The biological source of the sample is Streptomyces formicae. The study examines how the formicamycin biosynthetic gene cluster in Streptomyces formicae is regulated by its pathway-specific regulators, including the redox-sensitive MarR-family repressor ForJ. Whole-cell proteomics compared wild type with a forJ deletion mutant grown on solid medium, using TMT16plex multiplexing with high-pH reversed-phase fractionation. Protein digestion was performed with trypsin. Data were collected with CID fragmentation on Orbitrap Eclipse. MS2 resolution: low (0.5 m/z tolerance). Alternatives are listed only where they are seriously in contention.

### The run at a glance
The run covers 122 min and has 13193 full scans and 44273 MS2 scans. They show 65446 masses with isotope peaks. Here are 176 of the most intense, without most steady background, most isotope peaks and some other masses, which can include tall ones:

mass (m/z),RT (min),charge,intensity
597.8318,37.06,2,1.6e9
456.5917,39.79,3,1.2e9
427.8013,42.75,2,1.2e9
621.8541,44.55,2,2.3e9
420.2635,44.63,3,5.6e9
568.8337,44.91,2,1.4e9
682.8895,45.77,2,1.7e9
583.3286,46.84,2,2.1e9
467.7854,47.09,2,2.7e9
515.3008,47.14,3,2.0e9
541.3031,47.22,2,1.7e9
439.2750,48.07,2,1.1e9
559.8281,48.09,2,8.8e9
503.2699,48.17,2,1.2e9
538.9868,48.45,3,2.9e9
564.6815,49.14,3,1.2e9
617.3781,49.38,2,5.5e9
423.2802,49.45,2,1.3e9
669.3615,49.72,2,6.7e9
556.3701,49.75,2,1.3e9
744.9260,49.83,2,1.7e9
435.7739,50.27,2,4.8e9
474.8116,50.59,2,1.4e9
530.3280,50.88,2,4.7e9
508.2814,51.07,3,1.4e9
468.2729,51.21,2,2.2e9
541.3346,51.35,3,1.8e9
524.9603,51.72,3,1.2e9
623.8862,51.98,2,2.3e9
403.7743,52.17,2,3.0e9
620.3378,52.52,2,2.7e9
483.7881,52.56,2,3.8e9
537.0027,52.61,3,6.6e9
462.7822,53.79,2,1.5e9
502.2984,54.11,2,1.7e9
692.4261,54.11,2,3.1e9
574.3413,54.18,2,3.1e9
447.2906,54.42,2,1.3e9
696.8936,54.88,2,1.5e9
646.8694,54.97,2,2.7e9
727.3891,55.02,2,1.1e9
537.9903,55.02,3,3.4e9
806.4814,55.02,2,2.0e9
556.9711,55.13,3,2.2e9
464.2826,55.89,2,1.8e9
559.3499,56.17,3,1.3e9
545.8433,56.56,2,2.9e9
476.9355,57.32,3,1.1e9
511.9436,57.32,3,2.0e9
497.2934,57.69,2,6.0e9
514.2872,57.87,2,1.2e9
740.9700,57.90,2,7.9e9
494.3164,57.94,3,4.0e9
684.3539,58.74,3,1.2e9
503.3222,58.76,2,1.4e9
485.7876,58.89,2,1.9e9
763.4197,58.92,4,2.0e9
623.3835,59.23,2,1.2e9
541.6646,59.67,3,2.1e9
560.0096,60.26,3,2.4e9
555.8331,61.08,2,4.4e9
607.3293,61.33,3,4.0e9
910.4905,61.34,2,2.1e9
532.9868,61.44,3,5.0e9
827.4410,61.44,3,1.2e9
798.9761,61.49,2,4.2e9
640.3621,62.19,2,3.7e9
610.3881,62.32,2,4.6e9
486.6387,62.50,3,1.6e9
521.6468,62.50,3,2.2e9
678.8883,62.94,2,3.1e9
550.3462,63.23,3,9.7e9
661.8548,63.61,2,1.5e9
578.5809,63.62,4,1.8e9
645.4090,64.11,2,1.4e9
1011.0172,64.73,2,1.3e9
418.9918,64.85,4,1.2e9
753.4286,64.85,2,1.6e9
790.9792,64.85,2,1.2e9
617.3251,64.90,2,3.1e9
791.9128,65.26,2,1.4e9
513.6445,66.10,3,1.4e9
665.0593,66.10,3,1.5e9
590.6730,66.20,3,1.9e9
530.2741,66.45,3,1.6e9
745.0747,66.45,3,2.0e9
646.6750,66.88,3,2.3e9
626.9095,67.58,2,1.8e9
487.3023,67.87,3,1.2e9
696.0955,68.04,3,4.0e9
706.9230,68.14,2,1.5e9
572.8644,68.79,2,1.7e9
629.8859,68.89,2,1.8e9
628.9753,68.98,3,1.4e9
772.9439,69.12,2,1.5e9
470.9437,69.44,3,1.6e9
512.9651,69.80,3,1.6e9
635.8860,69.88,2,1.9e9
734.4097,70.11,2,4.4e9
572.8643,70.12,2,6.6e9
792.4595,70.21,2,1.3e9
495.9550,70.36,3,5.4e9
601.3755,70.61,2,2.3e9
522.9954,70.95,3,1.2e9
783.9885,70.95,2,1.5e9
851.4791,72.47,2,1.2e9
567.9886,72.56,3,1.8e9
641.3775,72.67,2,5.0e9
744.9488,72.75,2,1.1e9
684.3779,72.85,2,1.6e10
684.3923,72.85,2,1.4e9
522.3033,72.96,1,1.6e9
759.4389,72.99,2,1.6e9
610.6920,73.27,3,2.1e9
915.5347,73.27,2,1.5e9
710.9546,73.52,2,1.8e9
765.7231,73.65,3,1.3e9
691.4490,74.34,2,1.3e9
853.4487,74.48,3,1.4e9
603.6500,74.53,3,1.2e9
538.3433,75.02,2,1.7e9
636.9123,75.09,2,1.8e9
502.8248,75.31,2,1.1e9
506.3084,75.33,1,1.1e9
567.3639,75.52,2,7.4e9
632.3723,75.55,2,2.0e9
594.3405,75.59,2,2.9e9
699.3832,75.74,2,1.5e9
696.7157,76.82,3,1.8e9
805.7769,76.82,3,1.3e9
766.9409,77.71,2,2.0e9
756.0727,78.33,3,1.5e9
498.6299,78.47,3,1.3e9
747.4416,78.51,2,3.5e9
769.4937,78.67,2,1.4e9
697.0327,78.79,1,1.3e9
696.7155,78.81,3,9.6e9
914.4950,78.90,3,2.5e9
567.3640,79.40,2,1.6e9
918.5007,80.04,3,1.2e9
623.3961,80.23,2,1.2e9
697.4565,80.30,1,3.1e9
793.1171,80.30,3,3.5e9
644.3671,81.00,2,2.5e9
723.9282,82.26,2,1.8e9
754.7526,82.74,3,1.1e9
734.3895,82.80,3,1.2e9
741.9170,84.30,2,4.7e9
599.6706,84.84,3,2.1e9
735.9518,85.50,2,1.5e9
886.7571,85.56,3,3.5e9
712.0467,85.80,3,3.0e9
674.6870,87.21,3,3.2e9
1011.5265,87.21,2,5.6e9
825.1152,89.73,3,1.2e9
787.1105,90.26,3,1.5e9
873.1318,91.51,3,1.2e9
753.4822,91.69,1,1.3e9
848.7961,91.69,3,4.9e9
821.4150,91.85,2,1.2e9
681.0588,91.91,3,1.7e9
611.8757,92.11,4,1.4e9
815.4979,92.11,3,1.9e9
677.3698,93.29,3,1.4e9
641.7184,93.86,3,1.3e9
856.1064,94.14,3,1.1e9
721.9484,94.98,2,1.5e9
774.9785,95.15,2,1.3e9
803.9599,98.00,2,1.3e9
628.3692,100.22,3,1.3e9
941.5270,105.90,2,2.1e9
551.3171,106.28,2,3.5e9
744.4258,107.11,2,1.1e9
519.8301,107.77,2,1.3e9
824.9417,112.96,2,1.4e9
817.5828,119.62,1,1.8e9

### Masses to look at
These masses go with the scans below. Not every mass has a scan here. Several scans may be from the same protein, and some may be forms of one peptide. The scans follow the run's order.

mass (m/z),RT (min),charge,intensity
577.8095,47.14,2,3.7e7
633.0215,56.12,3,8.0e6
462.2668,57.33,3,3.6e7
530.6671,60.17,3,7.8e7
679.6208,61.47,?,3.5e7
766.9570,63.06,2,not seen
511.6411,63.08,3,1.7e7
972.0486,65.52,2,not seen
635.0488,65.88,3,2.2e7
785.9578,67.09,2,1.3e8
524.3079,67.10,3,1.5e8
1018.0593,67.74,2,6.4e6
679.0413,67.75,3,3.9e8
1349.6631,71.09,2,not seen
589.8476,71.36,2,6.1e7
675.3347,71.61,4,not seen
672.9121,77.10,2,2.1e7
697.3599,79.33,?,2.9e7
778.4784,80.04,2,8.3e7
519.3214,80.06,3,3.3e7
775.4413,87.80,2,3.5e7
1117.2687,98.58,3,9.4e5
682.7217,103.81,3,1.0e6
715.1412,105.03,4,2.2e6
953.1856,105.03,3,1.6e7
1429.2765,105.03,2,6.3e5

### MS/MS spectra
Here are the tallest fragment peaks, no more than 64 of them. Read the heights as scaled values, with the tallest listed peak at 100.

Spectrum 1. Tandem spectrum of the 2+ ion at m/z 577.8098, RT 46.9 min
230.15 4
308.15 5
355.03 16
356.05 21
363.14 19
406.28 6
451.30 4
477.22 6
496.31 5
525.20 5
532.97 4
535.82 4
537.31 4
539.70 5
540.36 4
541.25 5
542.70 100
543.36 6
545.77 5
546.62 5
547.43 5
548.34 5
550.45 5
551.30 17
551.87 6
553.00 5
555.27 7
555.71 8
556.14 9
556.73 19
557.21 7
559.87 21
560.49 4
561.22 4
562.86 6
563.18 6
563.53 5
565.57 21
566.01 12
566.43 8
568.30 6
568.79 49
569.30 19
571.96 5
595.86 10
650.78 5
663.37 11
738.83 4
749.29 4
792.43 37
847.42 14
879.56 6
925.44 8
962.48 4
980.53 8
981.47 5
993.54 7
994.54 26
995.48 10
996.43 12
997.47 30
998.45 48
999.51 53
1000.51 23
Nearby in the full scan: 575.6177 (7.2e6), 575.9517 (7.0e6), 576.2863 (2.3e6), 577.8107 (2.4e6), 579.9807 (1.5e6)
Labelled peaks:
ion	m/z
y3 +STR	363.14
y6 +AWE	749.29
b1 +[TMTpro]-T	406.28
b2 +A	477.22
b3 +W	663.37
b4 +E	792.43
b5 +S	879.56
b6 +T	980.53
b6-H2O	962.48
prec-H2O²⁺	568.79
b6 iso1	981.47
Candidate: [TMTpro]-TAWESTR
Est. probability: 0.99

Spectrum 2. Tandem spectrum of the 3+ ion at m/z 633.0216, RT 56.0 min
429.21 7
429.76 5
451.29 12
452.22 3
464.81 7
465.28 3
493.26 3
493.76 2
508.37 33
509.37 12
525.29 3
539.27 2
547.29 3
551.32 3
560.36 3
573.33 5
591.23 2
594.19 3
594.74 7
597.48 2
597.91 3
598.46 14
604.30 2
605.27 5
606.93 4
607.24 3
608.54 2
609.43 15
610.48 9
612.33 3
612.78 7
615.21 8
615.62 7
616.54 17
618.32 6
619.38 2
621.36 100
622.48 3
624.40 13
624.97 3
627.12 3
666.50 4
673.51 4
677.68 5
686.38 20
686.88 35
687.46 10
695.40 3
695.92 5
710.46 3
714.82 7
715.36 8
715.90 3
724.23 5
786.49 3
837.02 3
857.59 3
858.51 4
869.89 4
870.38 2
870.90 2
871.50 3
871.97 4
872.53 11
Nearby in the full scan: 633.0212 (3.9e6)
Labelled peaks:
ion	m/z
y1 +K[TMTpro]	451.29
y2 +G	508.37
y3 +T	609.43
y4 +T	710.46
b5	786.49
b6 +A	857.59
b12-H2O²⁺	686.38
y1 iso1	452.22
y2 iso1	509.37
Candidate: [TMTpro]-EAPALAAGDSTTGK[TMTpro]
Est. probability: 0.99

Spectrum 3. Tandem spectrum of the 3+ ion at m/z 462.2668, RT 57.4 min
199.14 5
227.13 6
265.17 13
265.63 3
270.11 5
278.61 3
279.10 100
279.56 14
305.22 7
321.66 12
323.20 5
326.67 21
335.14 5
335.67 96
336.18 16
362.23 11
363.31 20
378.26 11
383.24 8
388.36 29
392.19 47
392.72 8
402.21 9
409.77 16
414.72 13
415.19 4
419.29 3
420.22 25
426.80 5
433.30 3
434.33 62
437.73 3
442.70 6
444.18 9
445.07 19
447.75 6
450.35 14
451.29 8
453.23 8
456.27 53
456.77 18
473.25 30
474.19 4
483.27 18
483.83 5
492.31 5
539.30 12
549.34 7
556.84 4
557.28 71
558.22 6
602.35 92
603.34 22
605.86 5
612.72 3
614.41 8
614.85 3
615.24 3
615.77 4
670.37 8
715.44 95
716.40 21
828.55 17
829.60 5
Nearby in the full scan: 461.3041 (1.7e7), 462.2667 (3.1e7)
Labelled peaks:
ion	m/z
y3 +NLR	402.21
y4 +A	473.25
y5 +E	602.35
y6 +L	715.44
y7 +L	828.55
y7²⁺	414.72
b1 +[TMTpro]-N[Deamidated]	420.22
b2 +H	557.28
b2²⁺	279.10
b3 +L	670.37
b3²⁺	335.67
b4²⁺ +L	392.72
b5²⁺ +E	456.77
b6²⁺ +A	492.31
b7²⁺ +N	549.34
b8²⁺ +L	605.86
b2-H2O	539.30
b4-H2O²⁺	383.24
y8²⁺ or b6-H2O²⁺	483.27
prec-H2O³⁺	456.27
y4 iso1	474.19
b2 iso1	558.22
y5 iso1	603.34
y6 iso1	716.40
y7 iso1	829.60
Candidate: [TMTpro]-N[Deamidated]HLLEANLR
Est. probability: 0.98

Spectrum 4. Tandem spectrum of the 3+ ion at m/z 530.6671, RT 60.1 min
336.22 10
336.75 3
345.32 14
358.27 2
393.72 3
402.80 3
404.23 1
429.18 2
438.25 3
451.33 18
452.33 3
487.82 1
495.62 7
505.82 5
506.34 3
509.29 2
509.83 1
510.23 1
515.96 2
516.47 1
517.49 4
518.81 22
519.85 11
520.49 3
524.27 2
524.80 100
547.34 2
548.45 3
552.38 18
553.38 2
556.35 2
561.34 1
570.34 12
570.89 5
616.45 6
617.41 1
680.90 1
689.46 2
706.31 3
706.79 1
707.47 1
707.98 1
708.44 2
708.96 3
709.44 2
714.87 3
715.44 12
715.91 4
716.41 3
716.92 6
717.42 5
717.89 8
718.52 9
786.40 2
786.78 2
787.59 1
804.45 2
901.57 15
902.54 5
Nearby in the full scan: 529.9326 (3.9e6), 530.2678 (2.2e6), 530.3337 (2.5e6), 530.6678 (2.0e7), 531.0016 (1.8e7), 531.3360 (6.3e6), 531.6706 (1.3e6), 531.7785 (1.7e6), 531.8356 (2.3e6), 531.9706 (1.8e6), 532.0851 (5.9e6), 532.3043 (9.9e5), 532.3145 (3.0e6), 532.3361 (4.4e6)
Labelled peaks:
ion	m/z
y1 +K[TMTpro]	451.33
y2 +T	552.38
y3 +H	689.46
y3²⁺	345.32
y4²⁺ +D	402.80
y5²⁺ +A	438.25
b2 +[TMTpro]-VI	517.49
b3 +V	616.45
b4 +V	715.44
b6 +AD	901.57
b8²⁺ +HT	570.34
prec-H2O³⁺	524.80
y1 iso1	452.33
y2 iso1	553.38
b3 iso1	617.41
b6 iso1	902.54
Candidate: [TMTpro]-VIVVADHTK[TMTpro]
Est. probability: 0.99

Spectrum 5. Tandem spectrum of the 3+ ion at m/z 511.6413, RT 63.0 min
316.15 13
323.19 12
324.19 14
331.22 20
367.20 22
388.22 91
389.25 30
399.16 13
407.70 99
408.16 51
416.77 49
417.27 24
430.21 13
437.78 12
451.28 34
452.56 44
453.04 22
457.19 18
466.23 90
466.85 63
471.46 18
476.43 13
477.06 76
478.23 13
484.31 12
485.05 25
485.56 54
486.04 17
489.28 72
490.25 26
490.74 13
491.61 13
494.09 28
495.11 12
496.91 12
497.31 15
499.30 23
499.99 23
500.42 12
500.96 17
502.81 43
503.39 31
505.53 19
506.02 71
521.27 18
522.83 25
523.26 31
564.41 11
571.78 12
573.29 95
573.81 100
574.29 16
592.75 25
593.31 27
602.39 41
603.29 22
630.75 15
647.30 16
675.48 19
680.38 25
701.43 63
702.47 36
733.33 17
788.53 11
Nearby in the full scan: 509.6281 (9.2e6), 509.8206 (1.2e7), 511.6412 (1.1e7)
Labelled peaks:
ion	m/z
y3 +GVR	331.22
y4 +G	388.22
y5 +T	489.28
y6 +L	602.39
y7 +V	701.43
y9²⁺ +TV	451.28
b5	733.33
b6²⁺ +V	416.77
b7²⁺ +V	466.23
b8²⁺ +L	523.26
b9²⁺ +T	573.81
prec-H2O³⁺	506.02
y4 iso1	389.25
y6 iso1	603.29
y7 iso1	702.47
Candidate: [TMTpro]-QGAATVVLTGGVR
Est. probability: 0.99

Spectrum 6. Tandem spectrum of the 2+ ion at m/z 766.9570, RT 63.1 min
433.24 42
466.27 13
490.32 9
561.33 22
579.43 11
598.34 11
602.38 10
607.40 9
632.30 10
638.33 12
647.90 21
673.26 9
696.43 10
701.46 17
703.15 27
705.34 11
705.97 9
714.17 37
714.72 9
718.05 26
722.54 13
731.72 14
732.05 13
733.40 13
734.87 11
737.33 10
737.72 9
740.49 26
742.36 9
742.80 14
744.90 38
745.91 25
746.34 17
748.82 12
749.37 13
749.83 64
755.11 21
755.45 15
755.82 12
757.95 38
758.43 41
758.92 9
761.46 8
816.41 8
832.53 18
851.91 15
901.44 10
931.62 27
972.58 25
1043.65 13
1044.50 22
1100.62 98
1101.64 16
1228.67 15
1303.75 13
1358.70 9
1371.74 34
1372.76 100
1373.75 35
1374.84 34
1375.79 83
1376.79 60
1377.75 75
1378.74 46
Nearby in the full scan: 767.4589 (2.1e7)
Same neutral mass as scan 5, at another charge and at about the same time. Shared peaks include that scan's b5, y6 and y7.
Labelled peaks:
ion	m/z
y6	602.38
y7 +V	701.46
y9 +TV	901.44
y10 +A	972.58
y11 +A	1043.65
y12 +G	1100.62
b1 +[TMTpro]-Q	433.24
b2 +G	490.32
b3 +A	561.33
b4 +A	632.30
b5 +T	733.40
b6 +V	832.53
b7 +V	931.62
b8 +L	1044.50
b12	1358.70
a5	705.34
prec-H2O²⁺	758.43
y12 iso1	1101.64
Candidate: [TMTpro]-QGAATVVLTGGVR
Est. probability: 0.99

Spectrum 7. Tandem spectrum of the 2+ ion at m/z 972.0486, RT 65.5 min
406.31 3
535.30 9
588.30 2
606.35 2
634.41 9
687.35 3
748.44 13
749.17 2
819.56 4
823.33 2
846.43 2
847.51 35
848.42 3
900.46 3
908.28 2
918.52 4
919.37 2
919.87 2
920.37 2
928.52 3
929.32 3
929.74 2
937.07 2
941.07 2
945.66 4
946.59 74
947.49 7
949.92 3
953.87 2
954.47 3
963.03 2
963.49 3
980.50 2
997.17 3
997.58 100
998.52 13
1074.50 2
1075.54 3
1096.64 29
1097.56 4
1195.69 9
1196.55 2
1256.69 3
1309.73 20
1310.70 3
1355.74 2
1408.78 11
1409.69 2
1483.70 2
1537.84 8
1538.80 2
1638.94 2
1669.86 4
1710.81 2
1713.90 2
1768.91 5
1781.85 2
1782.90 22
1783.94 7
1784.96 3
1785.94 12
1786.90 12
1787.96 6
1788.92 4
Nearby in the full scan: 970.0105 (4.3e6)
Labelled peaks:
ion	m/z
y5	588.30
y6 +V	687.35
y9 +GGV	900.46
y10 +P	997.58
y11 +V	1096.64
y12 +V	1195.69
y13 +N	1309.73
y14 +V	1408.78
y15 +E	1537.84
b1 +[TMTpro]-T	406.31
b2 +E	535.30
b3 +V	634.41
b4 +N	748.44
b5 +V	847.51
b6 +V	946.59
b10	1256.69
b11 +V	1355.74
b14 +QGE	1669.86
b15 +V	1768.91
y10-NH3	980.50
b6-H2O	928.52
a3	606.35
a5	819.56
a6	918.52
prec-H2O²⁺	963.03
b5 iso1	848.42
b6 iso1	947.49
y10 iso1	998.52
y11 iso1	1097.56
y12 iso1	1196.55
y13 iso1	1310.70
y14 iso1	1409.69
y15 iso1	1538.80
Candidate: [TMTpro]-TEVNVVPGGVVQGEVR
Est. probability: 0.99

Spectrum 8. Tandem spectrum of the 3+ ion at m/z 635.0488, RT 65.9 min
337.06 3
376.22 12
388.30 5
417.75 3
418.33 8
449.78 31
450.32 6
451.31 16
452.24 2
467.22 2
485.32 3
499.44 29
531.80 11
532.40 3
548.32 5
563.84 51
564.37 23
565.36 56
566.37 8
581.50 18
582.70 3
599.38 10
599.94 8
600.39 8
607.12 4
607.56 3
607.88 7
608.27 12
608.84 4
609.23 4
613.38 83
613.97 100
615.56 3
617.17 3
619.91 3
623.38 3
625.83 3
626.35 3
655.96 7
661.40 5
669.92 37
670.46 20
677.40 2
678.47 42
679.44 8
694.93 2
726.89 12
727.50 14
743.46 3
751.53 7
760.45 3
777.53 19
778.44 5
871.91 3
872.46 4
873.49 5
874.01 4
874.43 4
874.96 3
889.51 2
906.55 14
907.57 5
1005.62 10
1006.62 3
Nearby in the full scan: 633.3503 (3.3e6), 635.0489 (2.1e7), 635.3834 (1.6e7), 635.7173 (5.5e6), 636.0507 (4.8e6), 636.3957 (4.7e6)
Labelled peaks:
ion	m/z
y1 +K[TMTpro]	451.31
y2 +N	565.36
y3 +I	678.47
y4 +V	777.53
y5 +E	906.55
y6 +V	1005.62
y9²⁺ +VHM[Oxidation]	694.93
y10²⁺ +P	743.46
b1 +[TMTpro]-I	418.33
b4 +PVH	751.53
b4²⁺	376.22
b5²⁺ +M[Oxidation]	449.78
b6²⁺ +V	499.44
b7²⁺ +E	563.84
b8²⁺ +V	613.38
b9²⁺ +I	669.92
b10²⁺ +N	726.89
y2-NH3	548.32
y4-NH3	760.45
y1 iso1	452.24
y2 iso1	566.37
y3 iso1	679.44
y4 iso1	778.44
y5 iso1	907.57
y6 iso1	1006.62
Candidate: [TMTpro]-IPVHM[Oxidation]VEVINK[TMTpro]
Est. probability: 0.99

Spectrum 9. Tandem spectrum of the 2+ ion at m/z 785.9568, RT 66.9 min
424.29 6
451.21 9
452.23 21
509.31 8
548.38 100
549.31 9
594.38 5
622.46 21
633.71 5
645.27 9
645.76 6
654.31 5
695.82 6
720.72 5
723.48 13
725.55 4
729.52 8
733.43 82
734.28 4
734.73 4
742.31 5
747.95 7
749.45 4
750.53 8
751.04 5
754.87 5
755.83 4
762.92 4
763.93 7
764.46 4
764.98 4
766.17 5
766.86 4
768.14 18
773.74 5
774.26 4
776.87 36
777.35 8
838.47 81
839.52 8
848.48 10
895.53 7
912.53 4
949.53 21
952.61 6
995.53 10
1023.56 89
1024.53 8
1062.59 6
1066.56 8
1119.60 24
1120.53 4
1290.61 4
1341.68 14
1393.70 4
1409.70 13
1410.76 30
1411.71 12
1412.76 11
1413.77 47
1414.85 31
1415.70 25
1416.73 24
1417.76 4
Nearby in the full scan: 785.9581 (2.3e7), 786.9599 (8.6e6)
Labelled peaks:
ion	m/z
y1 +K[TMTpro]	451.21
y2 +P	548.38
y4 +GQ	733.43
y5 +D	848.48
y6 +T	949.53
y7 +L	1062.59
y8 +G	1119.60
b1 +[TMTpro]-F	452.23
b2 +G	509.31
b3 +L	622.46
b4 +T	723.48
b5 +D	838.47
b6 +G	895.53
b7 +Q	1023.56
a1	424.29
a3	594.38
a7	995.53
prec-H2O²⁺	776.87
y2 iso1	549.31
y4 iso1	734.28
b5 iso1	839.52
b7 iso1	1024.53
Candidate: [TMTpro]-FGLTDGQPK[TMTpro]
Est. probability: 0.99

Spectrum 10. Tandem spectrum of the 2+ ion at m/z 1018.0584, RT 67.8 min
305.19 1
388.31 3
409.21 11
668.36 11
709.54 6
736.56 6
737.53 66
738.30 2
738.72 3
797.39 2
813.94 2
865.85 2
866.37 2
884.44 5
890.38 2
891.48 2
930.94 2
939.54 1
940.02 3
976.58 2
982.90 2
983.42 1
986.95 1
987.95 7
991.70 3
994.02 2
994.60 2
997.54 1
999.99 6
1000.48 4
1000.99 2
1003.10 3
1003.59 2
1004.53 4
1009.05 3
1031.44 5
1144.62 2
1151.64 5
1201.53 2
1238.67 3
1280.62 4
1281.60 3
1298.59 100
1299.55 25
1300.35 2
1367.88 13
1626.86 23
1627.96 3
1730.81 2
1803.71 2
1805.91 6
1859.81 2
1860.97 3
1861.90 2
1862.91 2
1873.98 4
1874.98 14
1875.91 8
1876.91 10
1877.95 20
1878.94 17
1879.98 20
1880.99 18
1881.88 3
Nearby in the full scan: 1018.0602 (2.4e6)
Labelled peaks:
ion	m/z
y3 +SFR	409.21
y6 +GSD	668.36
y8 +SE	884.44
y9 +F	1031.44
y12 +PGL	1298.59
b1 +[TMTpro]-K[TMTpro]	737.53
b4 +PGL	1004.53
b5 +F	1151.64
b6 +S	1238.67
b7 +E	1367.88
b10 +GSD	1626.86
b10²⁺	813.94
b12 +SF	1860.97
y2-NH3	305.19
y8-H2O	866.37
y12-H2O	1280.62
a1	709.54
prec-H2O²⁺	1009.05
y12 iso1	1299.55
b10 iso1	1627.96
b12 iso1	1861.90
Candidate: [TMTpro]-K[TMTpro]PGLFSEGSDSFR
Est. probability: 0.99

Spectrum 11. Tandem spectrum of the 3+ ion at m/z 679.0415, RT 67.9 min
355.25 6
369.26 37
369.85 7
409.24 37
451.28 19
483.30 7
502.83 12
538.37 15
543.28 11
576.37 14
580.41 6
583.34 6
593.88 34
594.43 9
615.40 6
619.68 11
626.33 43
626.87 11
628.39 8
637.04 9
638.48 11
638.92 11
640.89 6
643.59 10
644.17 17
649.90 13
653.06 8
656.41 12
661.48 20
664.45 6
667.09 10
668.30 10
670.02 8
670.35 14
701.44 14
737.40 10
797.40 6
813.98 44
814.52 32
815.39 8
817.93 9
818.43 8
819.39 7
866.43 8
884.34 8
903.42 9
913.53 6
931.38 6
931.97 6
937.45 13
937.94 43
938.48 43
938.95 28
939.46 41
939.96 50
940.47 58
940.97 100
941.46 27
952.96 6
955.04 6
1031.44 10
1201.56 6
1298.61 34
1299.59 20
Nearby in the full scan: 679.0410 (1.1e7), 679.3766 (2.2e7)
The same neutral mass as scan 10, at another charge and at about the same time. Shared peaks include that scan's b1, b10²⁺, y3, y6, y8, y9 and y12.
Labelled peaks:
ion	m/z
y3 +SFR	409.24
y6 +GSD	668.30
y7 +E	797.40
y8 +S	884.34
y9 +F	1031.44
y11 +GL	1201.56
y12 +P	1298.61
y12²⁺	649.90
b1 +[TMTpro]-K[TMTpro]	737.40
b1²⁺	369.26
b4²⁺ +PGL	502.83
b5²⁺ +F	576.37
b10²⁺	813.98
b12²⁺ +SF	931.38
y8-H2O	866.43
y12-H2O²⁺	640.89
y12 iso1	1299.59
Candidate: [TMTpro]-K[TMTpro]PGLFSEGSDSFR
Est. probability: 0.99

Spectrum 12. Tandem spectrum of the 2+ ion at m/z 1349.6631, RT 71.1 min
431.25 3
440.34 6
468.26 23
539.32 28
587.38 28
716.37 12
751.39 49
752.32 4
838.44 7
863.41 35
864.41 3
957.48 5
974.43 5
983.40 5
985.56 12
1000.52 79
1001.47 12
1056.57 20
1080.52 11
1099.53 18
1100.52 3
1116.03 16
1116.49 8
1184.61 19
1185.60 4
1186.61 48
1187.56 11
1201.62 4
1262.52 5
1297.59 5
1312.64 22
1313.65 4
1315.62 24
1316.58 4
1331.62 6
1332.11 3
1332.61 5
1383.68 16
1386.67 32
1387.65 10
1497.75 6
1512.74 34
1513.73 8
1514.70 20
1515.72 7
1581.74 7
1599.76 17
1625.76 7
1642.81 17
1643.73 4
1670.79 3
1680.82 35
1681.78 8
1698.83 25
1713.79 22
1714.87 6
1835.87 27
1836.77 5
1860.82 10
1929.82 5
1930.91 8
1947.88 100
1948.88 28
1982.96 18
Labelled peaks:
ion	m/z
y3 +QQR	431.25
y5 +GV	587.38
y6 +E	716.37
y7 +F	863.41
y8 +H	1000.52
y9 +V	1099.53
y10 +S	1186.61
y11 +E	1315.62
y12 +A	1386.67
y13 +Q	1514.70
y14 +Q	1642.81
y15 +A	1713.79
y16 +F	1860.82
y17 +S	1947.88
y17²⁺	974.43
y19²⁺ +PD	1080.52
y20²⁺ +A	1116.03
b1 +[TMTpro]-Y	468.26
b2 +A	539.32
b4 +PD	751.39
b5 +S	838.44
b6 +F	985.56
b7 +A	1056.57
b8 +Q	1184.61
b9 +Q	1312.64
b10 +A	1383.68
b11 +E	1512.74
b12 +S	1599.76
b13 +V	1698.83
b14 +H	1835.87
b15 +F	1982.96
y8-NH3	983.40
y11-H2O	1297.59
y13-NH3	1497.75
y14-NH3	1625.76
y17-H2O	1929.82
y17-NH3	1930.91
b12-H2O	1581.74
b13-H2O	1680.82
a1	440.34
a6	957.48
a13	1670.79
b4 iso1	752.32
y7 iso1	864.41
y8 iso1	1001.47
y9 iso1	1100.52
b8 iso1	1185.60
y10 iso1	1187.56
b9 iso1	1313.65
y11 iso1	1316.58
y12 iso1	1387.65
b11 iso1	1513.73
y13 iso1	1515.72
y14 iso1	1643.73
y15 iso1	1714.87
b14 iso1	1836.77
y17 iso1	1948.88
Candidate: [TMTpro]-YAPDSFAQQAESVHFEGVQQR
Est. probability: 0.99

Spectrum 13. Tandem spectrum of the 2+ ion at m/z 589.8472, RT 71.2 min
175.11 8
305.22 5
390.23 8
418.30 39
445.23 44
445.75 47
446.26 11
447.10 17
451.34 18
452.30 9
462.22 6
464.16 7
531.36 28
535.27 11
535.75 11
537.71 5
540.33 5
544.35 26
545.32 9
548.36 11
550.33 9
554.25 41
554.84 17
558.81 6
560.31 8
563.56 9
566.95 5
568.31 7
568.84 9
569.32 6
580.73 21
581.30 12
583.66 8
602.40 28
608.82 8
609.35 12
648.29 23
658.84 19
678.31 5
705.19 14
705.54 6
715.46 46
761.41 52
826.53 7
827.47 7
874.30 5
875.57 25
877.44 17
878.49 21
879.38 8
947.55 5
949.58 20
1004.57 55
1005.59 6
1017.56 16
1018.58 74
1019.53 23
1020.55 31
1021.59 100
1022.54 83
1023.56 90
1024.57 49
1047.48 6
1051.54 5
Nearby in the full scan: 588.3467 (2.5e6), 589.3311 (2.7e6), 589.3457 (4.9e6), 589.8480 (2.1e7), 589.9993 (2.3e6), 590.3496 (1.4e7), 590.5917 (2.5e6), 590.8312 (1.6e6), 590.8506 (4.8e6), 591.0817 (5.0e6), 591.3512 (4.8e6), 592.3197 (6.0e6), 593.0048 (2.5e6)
Labelled peaks:
ion	m/z
y1 +R	175.11
y3 +C[Carbamidomethyl]E	464.16
y5 +AI	648.29
y6 +L	761.41
b1 +[TMTpro]-L	418.30
b2 +L	531.36
b3 +A	602.40
b4 +I	715.46
b5 +C[Carbamidomethyl]	875.57
b6 +E	1004.57
y3-NH3	447.10
a1	390.23
prec-H2O²⁺	580.73
b6 iso1	1005.59
Candidate: [TMTpro]-LLAIC[Carbamidomethyl]ER
Est. probability: 0.99

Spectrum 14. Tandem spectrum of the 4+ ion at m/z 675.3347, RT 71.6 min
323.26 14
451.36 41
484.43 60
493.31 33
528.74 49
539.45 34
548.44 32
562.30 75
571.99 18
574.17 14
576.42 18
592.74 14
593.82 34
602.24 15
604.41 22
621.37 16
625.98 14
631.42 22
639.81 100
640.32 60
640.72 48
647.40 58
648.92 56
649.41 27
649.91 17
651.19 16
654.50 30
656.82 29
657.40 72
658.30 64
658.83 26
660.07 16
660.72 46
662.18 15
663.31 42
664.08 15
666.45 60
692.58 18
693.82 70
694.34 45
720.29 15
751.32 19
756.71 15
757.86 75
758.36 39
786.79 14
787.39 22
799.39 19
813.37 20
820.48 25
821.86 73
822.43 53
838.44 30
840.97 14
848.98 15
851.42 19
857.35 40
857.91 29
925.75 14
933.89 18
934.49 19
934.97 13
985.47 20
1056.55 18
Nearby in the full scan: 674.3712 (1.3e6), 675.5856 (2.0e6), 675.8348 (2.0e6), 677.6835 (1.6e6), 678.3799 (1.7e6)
Same neutral mass as scan 12, at another charge. Recurring here: that scan's b2, b4, b5 and b6.
Labelled peaks:
ion	m/z
y10²⁺	593.82
y12²⁺ +AE	693.82
y13²⁺ +Q	757.86
y14²⁺ +Q	821.86
y14³⁺	548.44
y15²⁺ +A	857.35
b2 +[TMTpro]-YA	539.45
b4 +PD	751.32
b5 +S	838.44
b6 +F	985.47
b10²⁺	692.58
b5-H2O	820.48
b13-H2O²⁺	840.97
b7 or b16²⁺	1056.55
Candidate: [TMTpro]-YAPDSFAQQAESVHFEGVQQR
Est. probability: 0.90

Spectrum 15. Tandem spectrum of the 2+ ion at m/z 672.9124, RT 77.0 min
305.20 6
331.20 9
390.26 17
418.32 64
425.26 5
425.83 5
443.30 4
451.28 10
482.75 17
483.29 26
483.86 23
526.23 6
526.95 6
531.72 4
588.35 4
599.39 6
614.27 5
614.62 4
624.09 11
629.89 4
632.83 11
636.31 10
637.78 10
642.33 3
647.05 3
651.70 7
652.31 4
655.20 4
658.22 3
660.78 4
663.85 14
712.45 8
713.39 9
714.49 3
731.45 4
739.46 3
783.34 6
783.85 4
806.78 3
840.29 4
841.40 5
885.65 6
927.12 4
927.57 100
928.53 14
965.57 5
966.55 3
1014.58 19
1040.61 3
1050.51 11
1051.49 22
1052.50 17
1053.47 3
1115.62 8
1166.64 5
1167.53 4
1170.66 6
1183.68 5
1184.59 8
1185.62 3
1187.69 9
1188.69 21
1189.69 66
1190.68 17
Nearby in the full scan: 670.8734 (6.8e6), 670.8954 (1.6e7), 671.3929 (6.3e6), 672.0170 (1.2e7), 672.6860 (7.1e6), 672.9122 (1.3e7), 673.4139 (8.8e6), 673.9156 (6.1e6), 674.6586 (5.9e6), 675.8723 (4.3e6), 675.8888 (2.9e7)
Labelled peaks:
ion	m/z
y3 +GVR	331.20
y7	731.45
y9 +PV	927.57
b1 +[TMTpro]-L	418.32
b3 +PV	614.27
b6 +SLA	885.65
b7 +E	1014.58
b9 +GV	1170.66
y4-NH3	443.30
y7-H2O	713.39
a1	390.26
prec-H2O²⁺	663.85
y9 iso1	928.53
Candidate: [TMTpro]-LPVSLAEGVR
Est. probability: 0.98

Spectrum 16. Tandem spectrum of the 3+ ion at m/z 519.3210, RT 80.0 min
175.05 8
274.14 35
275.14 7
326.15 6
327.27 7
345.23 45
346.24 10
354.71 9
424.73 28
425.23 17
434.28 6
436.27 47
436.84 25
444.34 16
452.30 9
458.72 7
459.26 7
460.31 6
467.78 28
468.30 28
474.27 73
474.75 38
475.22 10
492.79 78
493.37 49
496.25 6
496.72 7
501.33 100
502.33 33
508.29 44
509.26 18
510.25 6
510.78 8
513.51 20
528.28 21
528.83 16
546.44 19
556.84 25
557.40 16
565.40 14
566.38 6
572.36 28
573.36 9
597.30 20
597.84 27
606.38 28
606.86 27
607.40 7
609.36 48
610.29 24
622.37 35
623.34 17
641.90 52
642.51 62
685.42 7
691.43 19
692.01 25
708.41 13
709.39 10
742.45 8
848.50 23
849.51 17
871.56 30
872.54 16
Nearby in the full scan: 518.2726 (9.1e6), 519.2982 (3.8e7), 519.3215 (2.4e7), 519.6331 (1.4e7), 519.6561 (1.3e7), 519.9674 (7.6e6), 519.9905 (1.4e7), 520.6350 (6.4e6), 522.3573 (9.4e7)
Labelled peaks:
ion	m/z
y1 +R	175.05
y2 +V	274.14
y3 +A	345.23
y4 +V	444.34
y5 +G	501.33
y6 +A	572.36
y7 +L	685.42
b3 +[TMTpro]-IGA	546.44
b5 +PV	742.45
b6 +E	871.56
b6²⁺	436.27
b7²⁺ +L	492.79
b9²⁺ +AG	556.84
b10²⁺ +V	606.38
b11²⁺ +A	641.90
b12²⁺ +V	691.43
y3-H2O	327.27
y10-H2O²⁺	496.72
b8²⁺ or b3-H2O	528.28
prec-H2O³⁺	513.51
y5 iso1	502.33
y6 iso1	573.36
b6 iso1	872.54
Candidate: [TMTpro]-IGAPVELAGVAVR
Est. probability: 0.99

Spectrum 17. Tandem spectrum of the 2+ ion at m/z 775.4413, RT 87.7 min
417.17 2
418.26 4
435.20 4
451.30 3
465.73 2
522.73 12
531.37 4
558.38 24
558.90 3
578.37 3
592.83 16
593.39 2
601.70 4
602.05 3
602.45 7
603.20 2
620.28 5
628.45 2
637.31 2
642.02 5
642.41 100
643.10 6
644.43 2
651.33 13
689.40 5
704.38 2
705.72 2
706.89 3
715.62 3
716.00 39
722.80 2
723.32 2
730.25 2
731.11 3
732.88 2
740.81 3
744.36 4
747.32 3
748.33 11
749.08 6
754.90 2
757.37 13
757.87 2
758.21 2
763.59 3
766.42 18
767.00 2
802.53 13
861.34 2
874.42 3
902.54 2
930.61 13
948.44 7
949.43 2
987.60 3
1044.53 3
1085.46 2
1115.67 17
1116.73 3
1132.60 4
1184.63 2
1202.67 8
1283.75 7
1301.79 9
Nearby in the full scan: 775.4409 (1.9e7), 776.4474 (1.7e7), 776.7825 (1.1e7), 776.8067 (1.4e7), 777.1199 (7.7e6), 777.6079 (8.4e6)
Labelled peaks:
ion	m/z
y4	435.20
y7 +GGA	620.28
y9 +GA	748.33
y10 +L	861.34
y11 +S	948.44
y13 +LA	1132.60
b1 +[TMTpro]-L	418.26
b2 +L	531.37
b3 +A	602.45
b4 +S	689.40
b5 +L	802.53
b7 +GA	930.61
b8 +G	987.60
b9 +G	1044.53
b10 +A	1115.67
b11 +S	1202.67
b12 +V	1301.79
y4-H2O	417.17
y9-H2O	730.25
b11-H2O	1184.63
b12-H2O	1283.75
prec-H2O²⁺	766.42
y11 iso1	949.43
b10 iso1	1116.73
Candidate: [TMTpro]-LLASLGAGGASVET
Est. probability: 0.99

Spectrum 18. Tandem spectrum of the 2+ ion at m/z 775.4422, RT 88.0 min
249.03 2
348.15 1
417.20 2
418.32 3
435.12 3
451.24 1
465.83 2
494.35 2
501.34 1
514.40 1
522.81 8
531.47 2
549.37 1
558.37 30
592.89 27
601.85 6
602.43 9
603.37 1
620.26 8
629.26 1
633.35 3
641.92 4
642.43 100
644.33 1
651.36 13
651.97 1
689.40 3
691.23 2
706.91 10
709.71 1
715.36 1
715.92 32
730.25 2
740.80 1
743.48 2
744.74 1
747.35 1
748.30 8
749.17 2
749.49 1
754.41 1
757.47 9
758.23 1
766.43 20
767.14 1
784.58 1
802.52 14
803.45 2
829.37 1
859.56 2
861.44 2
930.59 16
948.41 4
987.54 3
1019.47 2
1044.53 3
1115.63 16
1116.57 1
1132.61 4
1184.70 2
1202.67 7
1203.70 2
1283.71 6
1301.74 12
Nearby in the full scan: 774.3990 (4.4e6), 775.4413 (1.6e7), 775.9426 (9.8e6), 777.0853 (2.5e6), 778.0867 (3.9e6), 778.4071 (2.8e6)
Same precursor as scan 17 and at about the same time. The peaks in common include scan 17's b11, b12, y4, y7, y9, y10, y11 and y13.
Labelled peaks:
ion	m/z
y2 +ET	249.03
y3 +V	348.15
y4 +S	435.12
y7 +GGA	620.26
y9 +GA	748.30
y10 +L	861.44
y11 +S	948.41
y12 +A	1019.47
y13 +L	1132.61
b1 +[TMTpro]-L	418.32
b2 +L	531.47
b3 +A	602.43
b4 +S	689.40
b5 +L	802.52
b6 +G	859.56
b7 +A	930.59
b8 +G	987.54
b9 +G	1044.53
b10 +A	1115.63
b11 +S	1202.67
b12 +V	1301.74
y4-H2O	417.20
b11-H2O	1184.70
b12-H2O	1283.71
prec-H2O²⁺	766.43
b3 iso1	603.37
y9 iso1	749.17
b5 iso1	803.45
b10 iso1	1116.57
b11 iso1	1203.70
Candidate: [TMTpro]-LLASLGAGGASVET
Est. probability: 0.99

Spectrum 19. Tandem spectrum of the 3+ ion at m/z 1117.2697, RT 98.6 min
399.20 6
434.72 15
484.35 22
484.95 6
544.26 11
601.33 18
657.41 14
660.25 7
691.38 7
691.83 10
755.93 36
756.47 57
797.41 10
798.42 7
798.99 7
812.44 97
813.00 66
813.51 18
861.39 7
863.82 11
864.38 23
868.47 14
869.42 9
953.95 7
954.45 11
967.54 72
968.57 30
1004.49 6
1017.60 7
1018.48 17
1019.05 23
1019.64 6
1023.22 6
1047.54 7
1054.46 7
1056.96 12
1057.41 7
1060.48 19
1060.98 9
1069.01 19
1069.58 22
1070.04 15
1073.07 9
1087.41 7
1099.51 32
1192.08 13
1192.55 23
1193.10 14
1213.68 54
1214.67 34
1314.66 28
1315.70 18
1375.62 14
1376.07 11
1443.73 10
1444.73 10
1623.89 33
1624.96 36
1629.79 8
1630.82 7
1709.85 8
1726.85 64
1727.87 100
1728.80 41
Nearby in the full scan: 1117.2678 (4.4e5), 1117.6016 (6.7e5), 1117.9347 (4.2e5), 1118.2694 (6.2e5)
Labelled peaks:
ion	m/z
y4	544.26
y5 +G	601.33
y9	1017.60
y11 +PV	1213.68
y12 +T	1314.66
y13 +E	1443.73
y14 +W	1629.79
y15 +P	1726.85
y15²⁺	864.38
y21²⁺	1192.55
b4	660.25
b5 +H	797.41
b6 +A	868.47
b6²⁺	434.72
b7 +V	967.54
b7²⁺	484.35
b11²⁺	691.83
b12²⁺ +E	755.93
b13 +I	1623.89
b14²⁺ +P	861.39
b15²⁺ +W	954.45
b16²⁺ +E	1018.48
b17²⁺ +T	1069.01
b23²⁺	1375.62
y10-NH3	1099.51
y15-NH3	1709.85
b8-NH3	1047.54
b13²⁺ or y7-NH3	812.44
b6 iso1	869.42
b7 iso1	968.57
y11 iso1	1214.67
y12 iso1	1315.70
y13 iso1	1444.73
b13 iso1	1624.96
y14 iso1	1630.82
Candidate: [TMTpro]-AGQVHAVPFGLEIPWETPVTSIDGQQLR
Est. probability: 0.99

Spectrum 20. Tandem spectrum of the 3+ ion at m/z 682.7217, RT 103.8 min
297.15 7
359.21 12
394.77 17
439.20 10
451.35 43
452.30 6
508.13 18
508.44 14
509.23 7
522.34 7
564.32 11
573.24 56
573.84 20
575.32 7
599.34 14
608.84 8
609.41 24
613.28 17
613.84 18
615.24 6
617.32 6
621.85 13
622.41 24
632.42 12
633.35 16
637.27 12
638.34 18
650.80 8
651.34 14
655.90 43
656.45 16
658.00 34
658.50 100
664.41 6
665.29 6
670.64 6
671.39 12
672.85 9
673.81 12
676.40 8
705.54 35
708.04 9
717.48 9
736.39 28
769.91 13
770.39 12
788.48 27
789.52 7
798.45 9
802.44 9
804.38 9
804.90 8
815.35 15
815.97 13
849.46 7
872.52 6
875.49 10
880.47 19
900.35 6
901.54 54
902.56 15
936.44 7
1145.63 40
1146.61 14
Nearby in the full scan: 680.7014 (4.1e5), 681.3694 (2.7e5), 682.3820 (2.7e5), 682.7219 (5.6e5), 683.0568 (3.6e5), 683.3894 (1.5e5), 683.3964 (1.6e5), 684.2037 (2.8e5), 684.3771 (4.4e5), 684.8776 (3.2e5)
Labelled peaks:
ion	m/z
y3 +FER	451.35
y4 +G	508.13
y5 +E	637.27
y6 +V	736.39
y7 +L	849.46
y10 +PAQ	1145.63
y10²⁺	573.24
b4	717.48
b5 +A	788.48
b6 +L	901.54
b9²⁺ +PAQ	599.34
b10²⁺ +L	655.90
b11²⁺ +V	705.54
b12²⁺ +E	769.91
b13²⁺ +G	798.45
b15²⁺ +FE	936.44
y3 iso1	452.30
b6 iso1	902.56
y10 iso1	1146.61
Candidate: [TMTpro]-AVLEALPAQLVEGFER
Est. probability: 0.99

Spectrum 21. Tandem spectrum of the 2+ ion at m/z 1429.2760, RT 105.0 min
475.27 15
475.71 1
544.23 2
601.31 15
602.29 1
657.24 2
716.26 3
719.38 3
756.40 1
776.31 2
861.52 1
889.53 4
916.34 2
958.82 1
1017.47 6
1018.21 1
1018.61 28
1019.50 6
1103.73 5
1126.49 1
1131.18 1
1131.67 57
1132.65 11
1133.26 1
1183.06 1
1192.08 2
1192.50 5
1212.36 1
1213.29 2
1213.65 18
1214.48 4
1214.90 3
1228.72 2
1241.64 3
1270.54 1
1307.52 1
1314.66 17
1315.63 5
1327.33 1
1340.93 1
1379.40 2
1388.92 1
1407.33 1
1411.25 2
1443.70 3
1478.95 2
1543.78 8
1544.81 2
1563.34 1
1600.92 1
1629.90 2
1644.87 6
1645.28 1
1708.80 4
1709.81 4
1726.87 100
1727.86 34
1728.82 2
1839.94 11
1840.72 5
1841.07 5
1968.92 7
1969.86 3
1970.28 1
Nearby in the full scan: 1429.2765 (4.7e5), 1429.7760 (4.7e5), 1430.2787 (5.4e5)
Against scan 19, this peptide measures about 492.25 Da lighter. The peaks in common include that scan's y5, y9, y11, y12, y13 and y15. Moved by the same mass: scan 19's b7 to 475.27 (b2 here), b13 to 1131.67 (b8 here).
Labelled peaks:
ion	m/z
y5	601.31
y6 +D	716.26
y9 +TSI	1017.47
y11 +PV	1213.65
y12 +T	1314.66
y13 +E	1443.70
y15 +PW	1726.87
y16 +I	1839.94
y17 +E	1968.92
y22²⁺	1241.64
b2 +[TMTpro]-AV	475.27
b4 +PF	719.38
b6 +GL	889.53
b7 +E	1018.61
b8 +I	1131.67
b9 +P	1228.72
b11 +WE	1543.78
b12 +T	1644.87
y15-H2O	1708.80
a8	1103.73
y5 iso1	602.29
b7 iso1	1019.50
b8 iso1	1132.65
y11 iso1	1214.48
y12 iso1	1315.63
b11 iso1	1544.81
y15 iso1	1727.86
y17 iso1	1969.86
Candidate: [TMTpro]-AVPFGLEIPWETPVTSIDGQQLR
Est. probability: 0.99

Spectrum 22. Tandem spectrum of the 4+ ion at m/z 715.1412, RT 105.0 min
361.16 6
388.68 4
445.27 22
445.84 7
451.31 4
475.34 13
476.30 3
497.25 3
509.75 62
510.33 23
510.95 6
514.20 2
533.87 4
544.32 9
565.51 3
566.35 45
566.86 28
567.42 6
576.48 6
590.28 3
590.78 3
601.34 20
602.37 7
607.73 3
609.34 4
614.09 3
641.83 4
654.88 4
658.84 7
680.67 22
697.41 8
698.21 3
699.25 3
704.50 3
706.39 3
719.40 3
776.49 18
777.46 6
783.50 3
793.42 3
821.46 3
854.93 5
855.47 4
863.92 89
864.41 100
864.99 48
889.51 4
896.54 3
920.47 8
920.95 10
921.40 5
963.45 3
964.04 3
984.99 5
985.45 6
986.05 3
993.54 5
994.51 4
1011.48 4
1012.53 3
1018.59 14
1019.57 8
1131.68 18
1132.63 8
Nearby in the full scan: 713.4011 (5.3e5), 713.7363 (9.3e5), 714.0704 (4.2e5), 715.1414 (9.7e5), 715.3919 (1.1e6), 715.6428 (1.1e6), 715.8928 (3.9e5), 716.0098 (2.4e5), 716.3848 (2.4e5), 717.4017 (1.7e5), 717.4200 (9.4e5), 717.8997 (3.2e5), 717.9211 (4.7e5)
The same neutral mass as scan 21, at another charge and at about the same time. The peaks in common include that scan's b2, b4, b6, b7, b8 and y5.
Labelled peaks:
ion	m/z
y4	544.32
y5 +G	601.34
y15²⁺	864.41
y16²⁺ +I	920.47
y17²⁺ +E	984.99
b2 +[TMTpro]-AV	475.34
b4 +PF	719.40
b5 +G	776.49
b6 +L	889.51
b6²⁺	445.27
b7 +E	1018.59
b8 +I	1131.68
b8²⁺	566.35
b7²⁺ or y9²⁺	509.75
b2 iso1	476.30
y5 iso1	602.37
b5 iso1	777.46
b7 iso1	1019.57
b8 iso1	1132.63
Candidate: [TMTpro]-AVPFGLEIPWETPVTSIDGQQLR
Est. probability: 0.90

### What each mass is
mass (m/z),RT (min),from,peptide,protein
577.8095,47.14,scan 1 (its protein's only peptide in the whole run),[TMTpro]-TAWESTR,Putative alcohol dehydrogenase (Zinc-binding) (A0A291Q4R9) (rests on one peptide)
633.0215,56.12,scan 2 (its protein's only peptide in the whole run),[TMTpro]-EAPALAAGDSTTGK[TMTpro],Putative lipoprotein (A0A291Q9G3) (rests on one peptide)
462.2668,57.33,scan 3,[TMTpro]-N[Deamidated]HLLEANLR,sigA
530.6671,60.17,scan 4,[TMTpro]-VIVVADHTK[TMTpro],Putative transcriptional regulatory protein (A0A291Q292)
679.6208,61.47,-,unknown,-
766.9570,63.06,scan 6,[TMTpro]-QGAATVVLTGGVR,Putative transcriptional regulatory protein (A0A291Q292)
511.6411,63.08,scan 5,[TMTpro]-QGAATVVLTGGVR,Putative transcriptional regulatory protein (A0A291Q292)
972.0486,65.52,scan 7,[TMTpro]-TEVNVVPGGVVQGEVR,Putative sporulation-control protein (A0A291Q5K7)
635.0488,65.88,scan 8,[TMTpro]-IPVHM[Oxidation]VEVINK[TMTpro],sigA
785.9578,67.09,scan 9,[TMTpro]-FGLTDGQPK[TMTpro],sigA
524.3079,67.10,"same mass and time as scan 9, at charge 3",[TMTpro]-FGLTDGQPK[TMTpro],sigA
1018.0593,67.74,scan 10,[TMTpro]-K[TMTpro]PGLFSEGSDSFR,Putative sporulation-control protein (A0A291Q5K7)
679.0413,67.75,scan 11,[TMTpro]-K[TMTpro]PGLFSEGSDSFR,Putative sporulation-control protein (A0A291Q5K7)
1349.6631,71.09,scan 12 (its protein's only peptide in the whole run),[TMTpro]-YAPDSFAQQAESVHFEGVQQR,Cholesterol esterase (A0A291QGF0) (rests on one peptide)
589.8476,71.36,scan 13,[TMTpro]-LLAIC[Carbamidomethyl]ER,Homoserine dehydrogenase (A0ABY3WFI4)
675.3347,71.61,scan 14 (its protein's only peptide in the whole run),[TMTpro]-YAPDSFAQQAESVHFEGVQQR,Cholesterol esterase (A0A291QGF0) (rests on one peptide)
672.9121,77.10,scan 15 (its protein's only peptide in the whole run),[TMTpro]-LPVSLAEGVR,Adenylate cyclase (A0A291Q860) (rests on one peptide)
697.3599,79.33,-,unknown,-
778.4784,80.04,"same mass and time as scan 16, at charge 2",[TMTpro]-IGAPVELAGVAVR,Homoserine dehydrogenase (A0ABY3WFI4)
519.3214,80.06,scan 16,[TMTpro]-IGAPVELAGVAVR,Homoserine dehydrogenase (A0ABY3WFI4)
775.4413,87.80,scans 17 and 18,[TMTpro]-LLASLGAGGASVET,Putative sporulation-control protein (A0A291Q5K7)
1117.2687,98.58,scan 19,[TMTpro]-AGQVHAVPFGLEIPWETPVTSIDGQQLR,Putative sporulation-control protein (A0A291Q5K7)
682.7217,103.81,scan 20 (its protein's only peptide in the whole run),[TMTpro]-AVLEALPAQLVEGFER,Putative SyrP-like protein (A0A291QAE0) (rests on one peptide)
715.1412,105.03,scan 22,[TMTpro]-AVPFGLEIPWETPVTSIDGQQLR,Putative sporulation-control protein (A0A291Q5K7)
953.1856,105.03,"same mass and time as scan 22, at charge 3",[TMTpro]-AVPFGLEIPWETPVTSIDGQQLR,Putative sporulation-control protein (A0A291Q5K7)
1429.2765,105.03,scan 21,[TMTpro]-AVPFGLEIPWETPVTSIDGQQLR,Putative sporulation-control protein (A0A291Q5K7)

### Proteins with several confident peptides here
- Scans 3, 8 and 9: 3 peptides of RNA polymerase sigma factor SigA (sigA, A0A291QGY4). These scans cover residues 277-285, 352-362 and 463-471 of its 512 residues.
- Scans 4, 5 and 6: 2 peptides of Putative transcriptional regulatory protein (KY5_0843, A0A291Q292). These scans cover residues 148-160 and 217-225 of its 301 residues.
- Scans 7, 10, 11, 17, 18, 19, 21 and 22: 5 peptides of Putative sporulation-control protein (KY5_1696, A0A291Q5K7). These scans cover residues 6-19, 22-37, 86-113 and 216-228 of its 260 residues.
- Scans 13 and 16: 2 peptides of Homoserine dehydrogenase (J4032_07135, A0ABY3WFI4). These scans cover residues 36-48 and 250-256 of its 433 residues.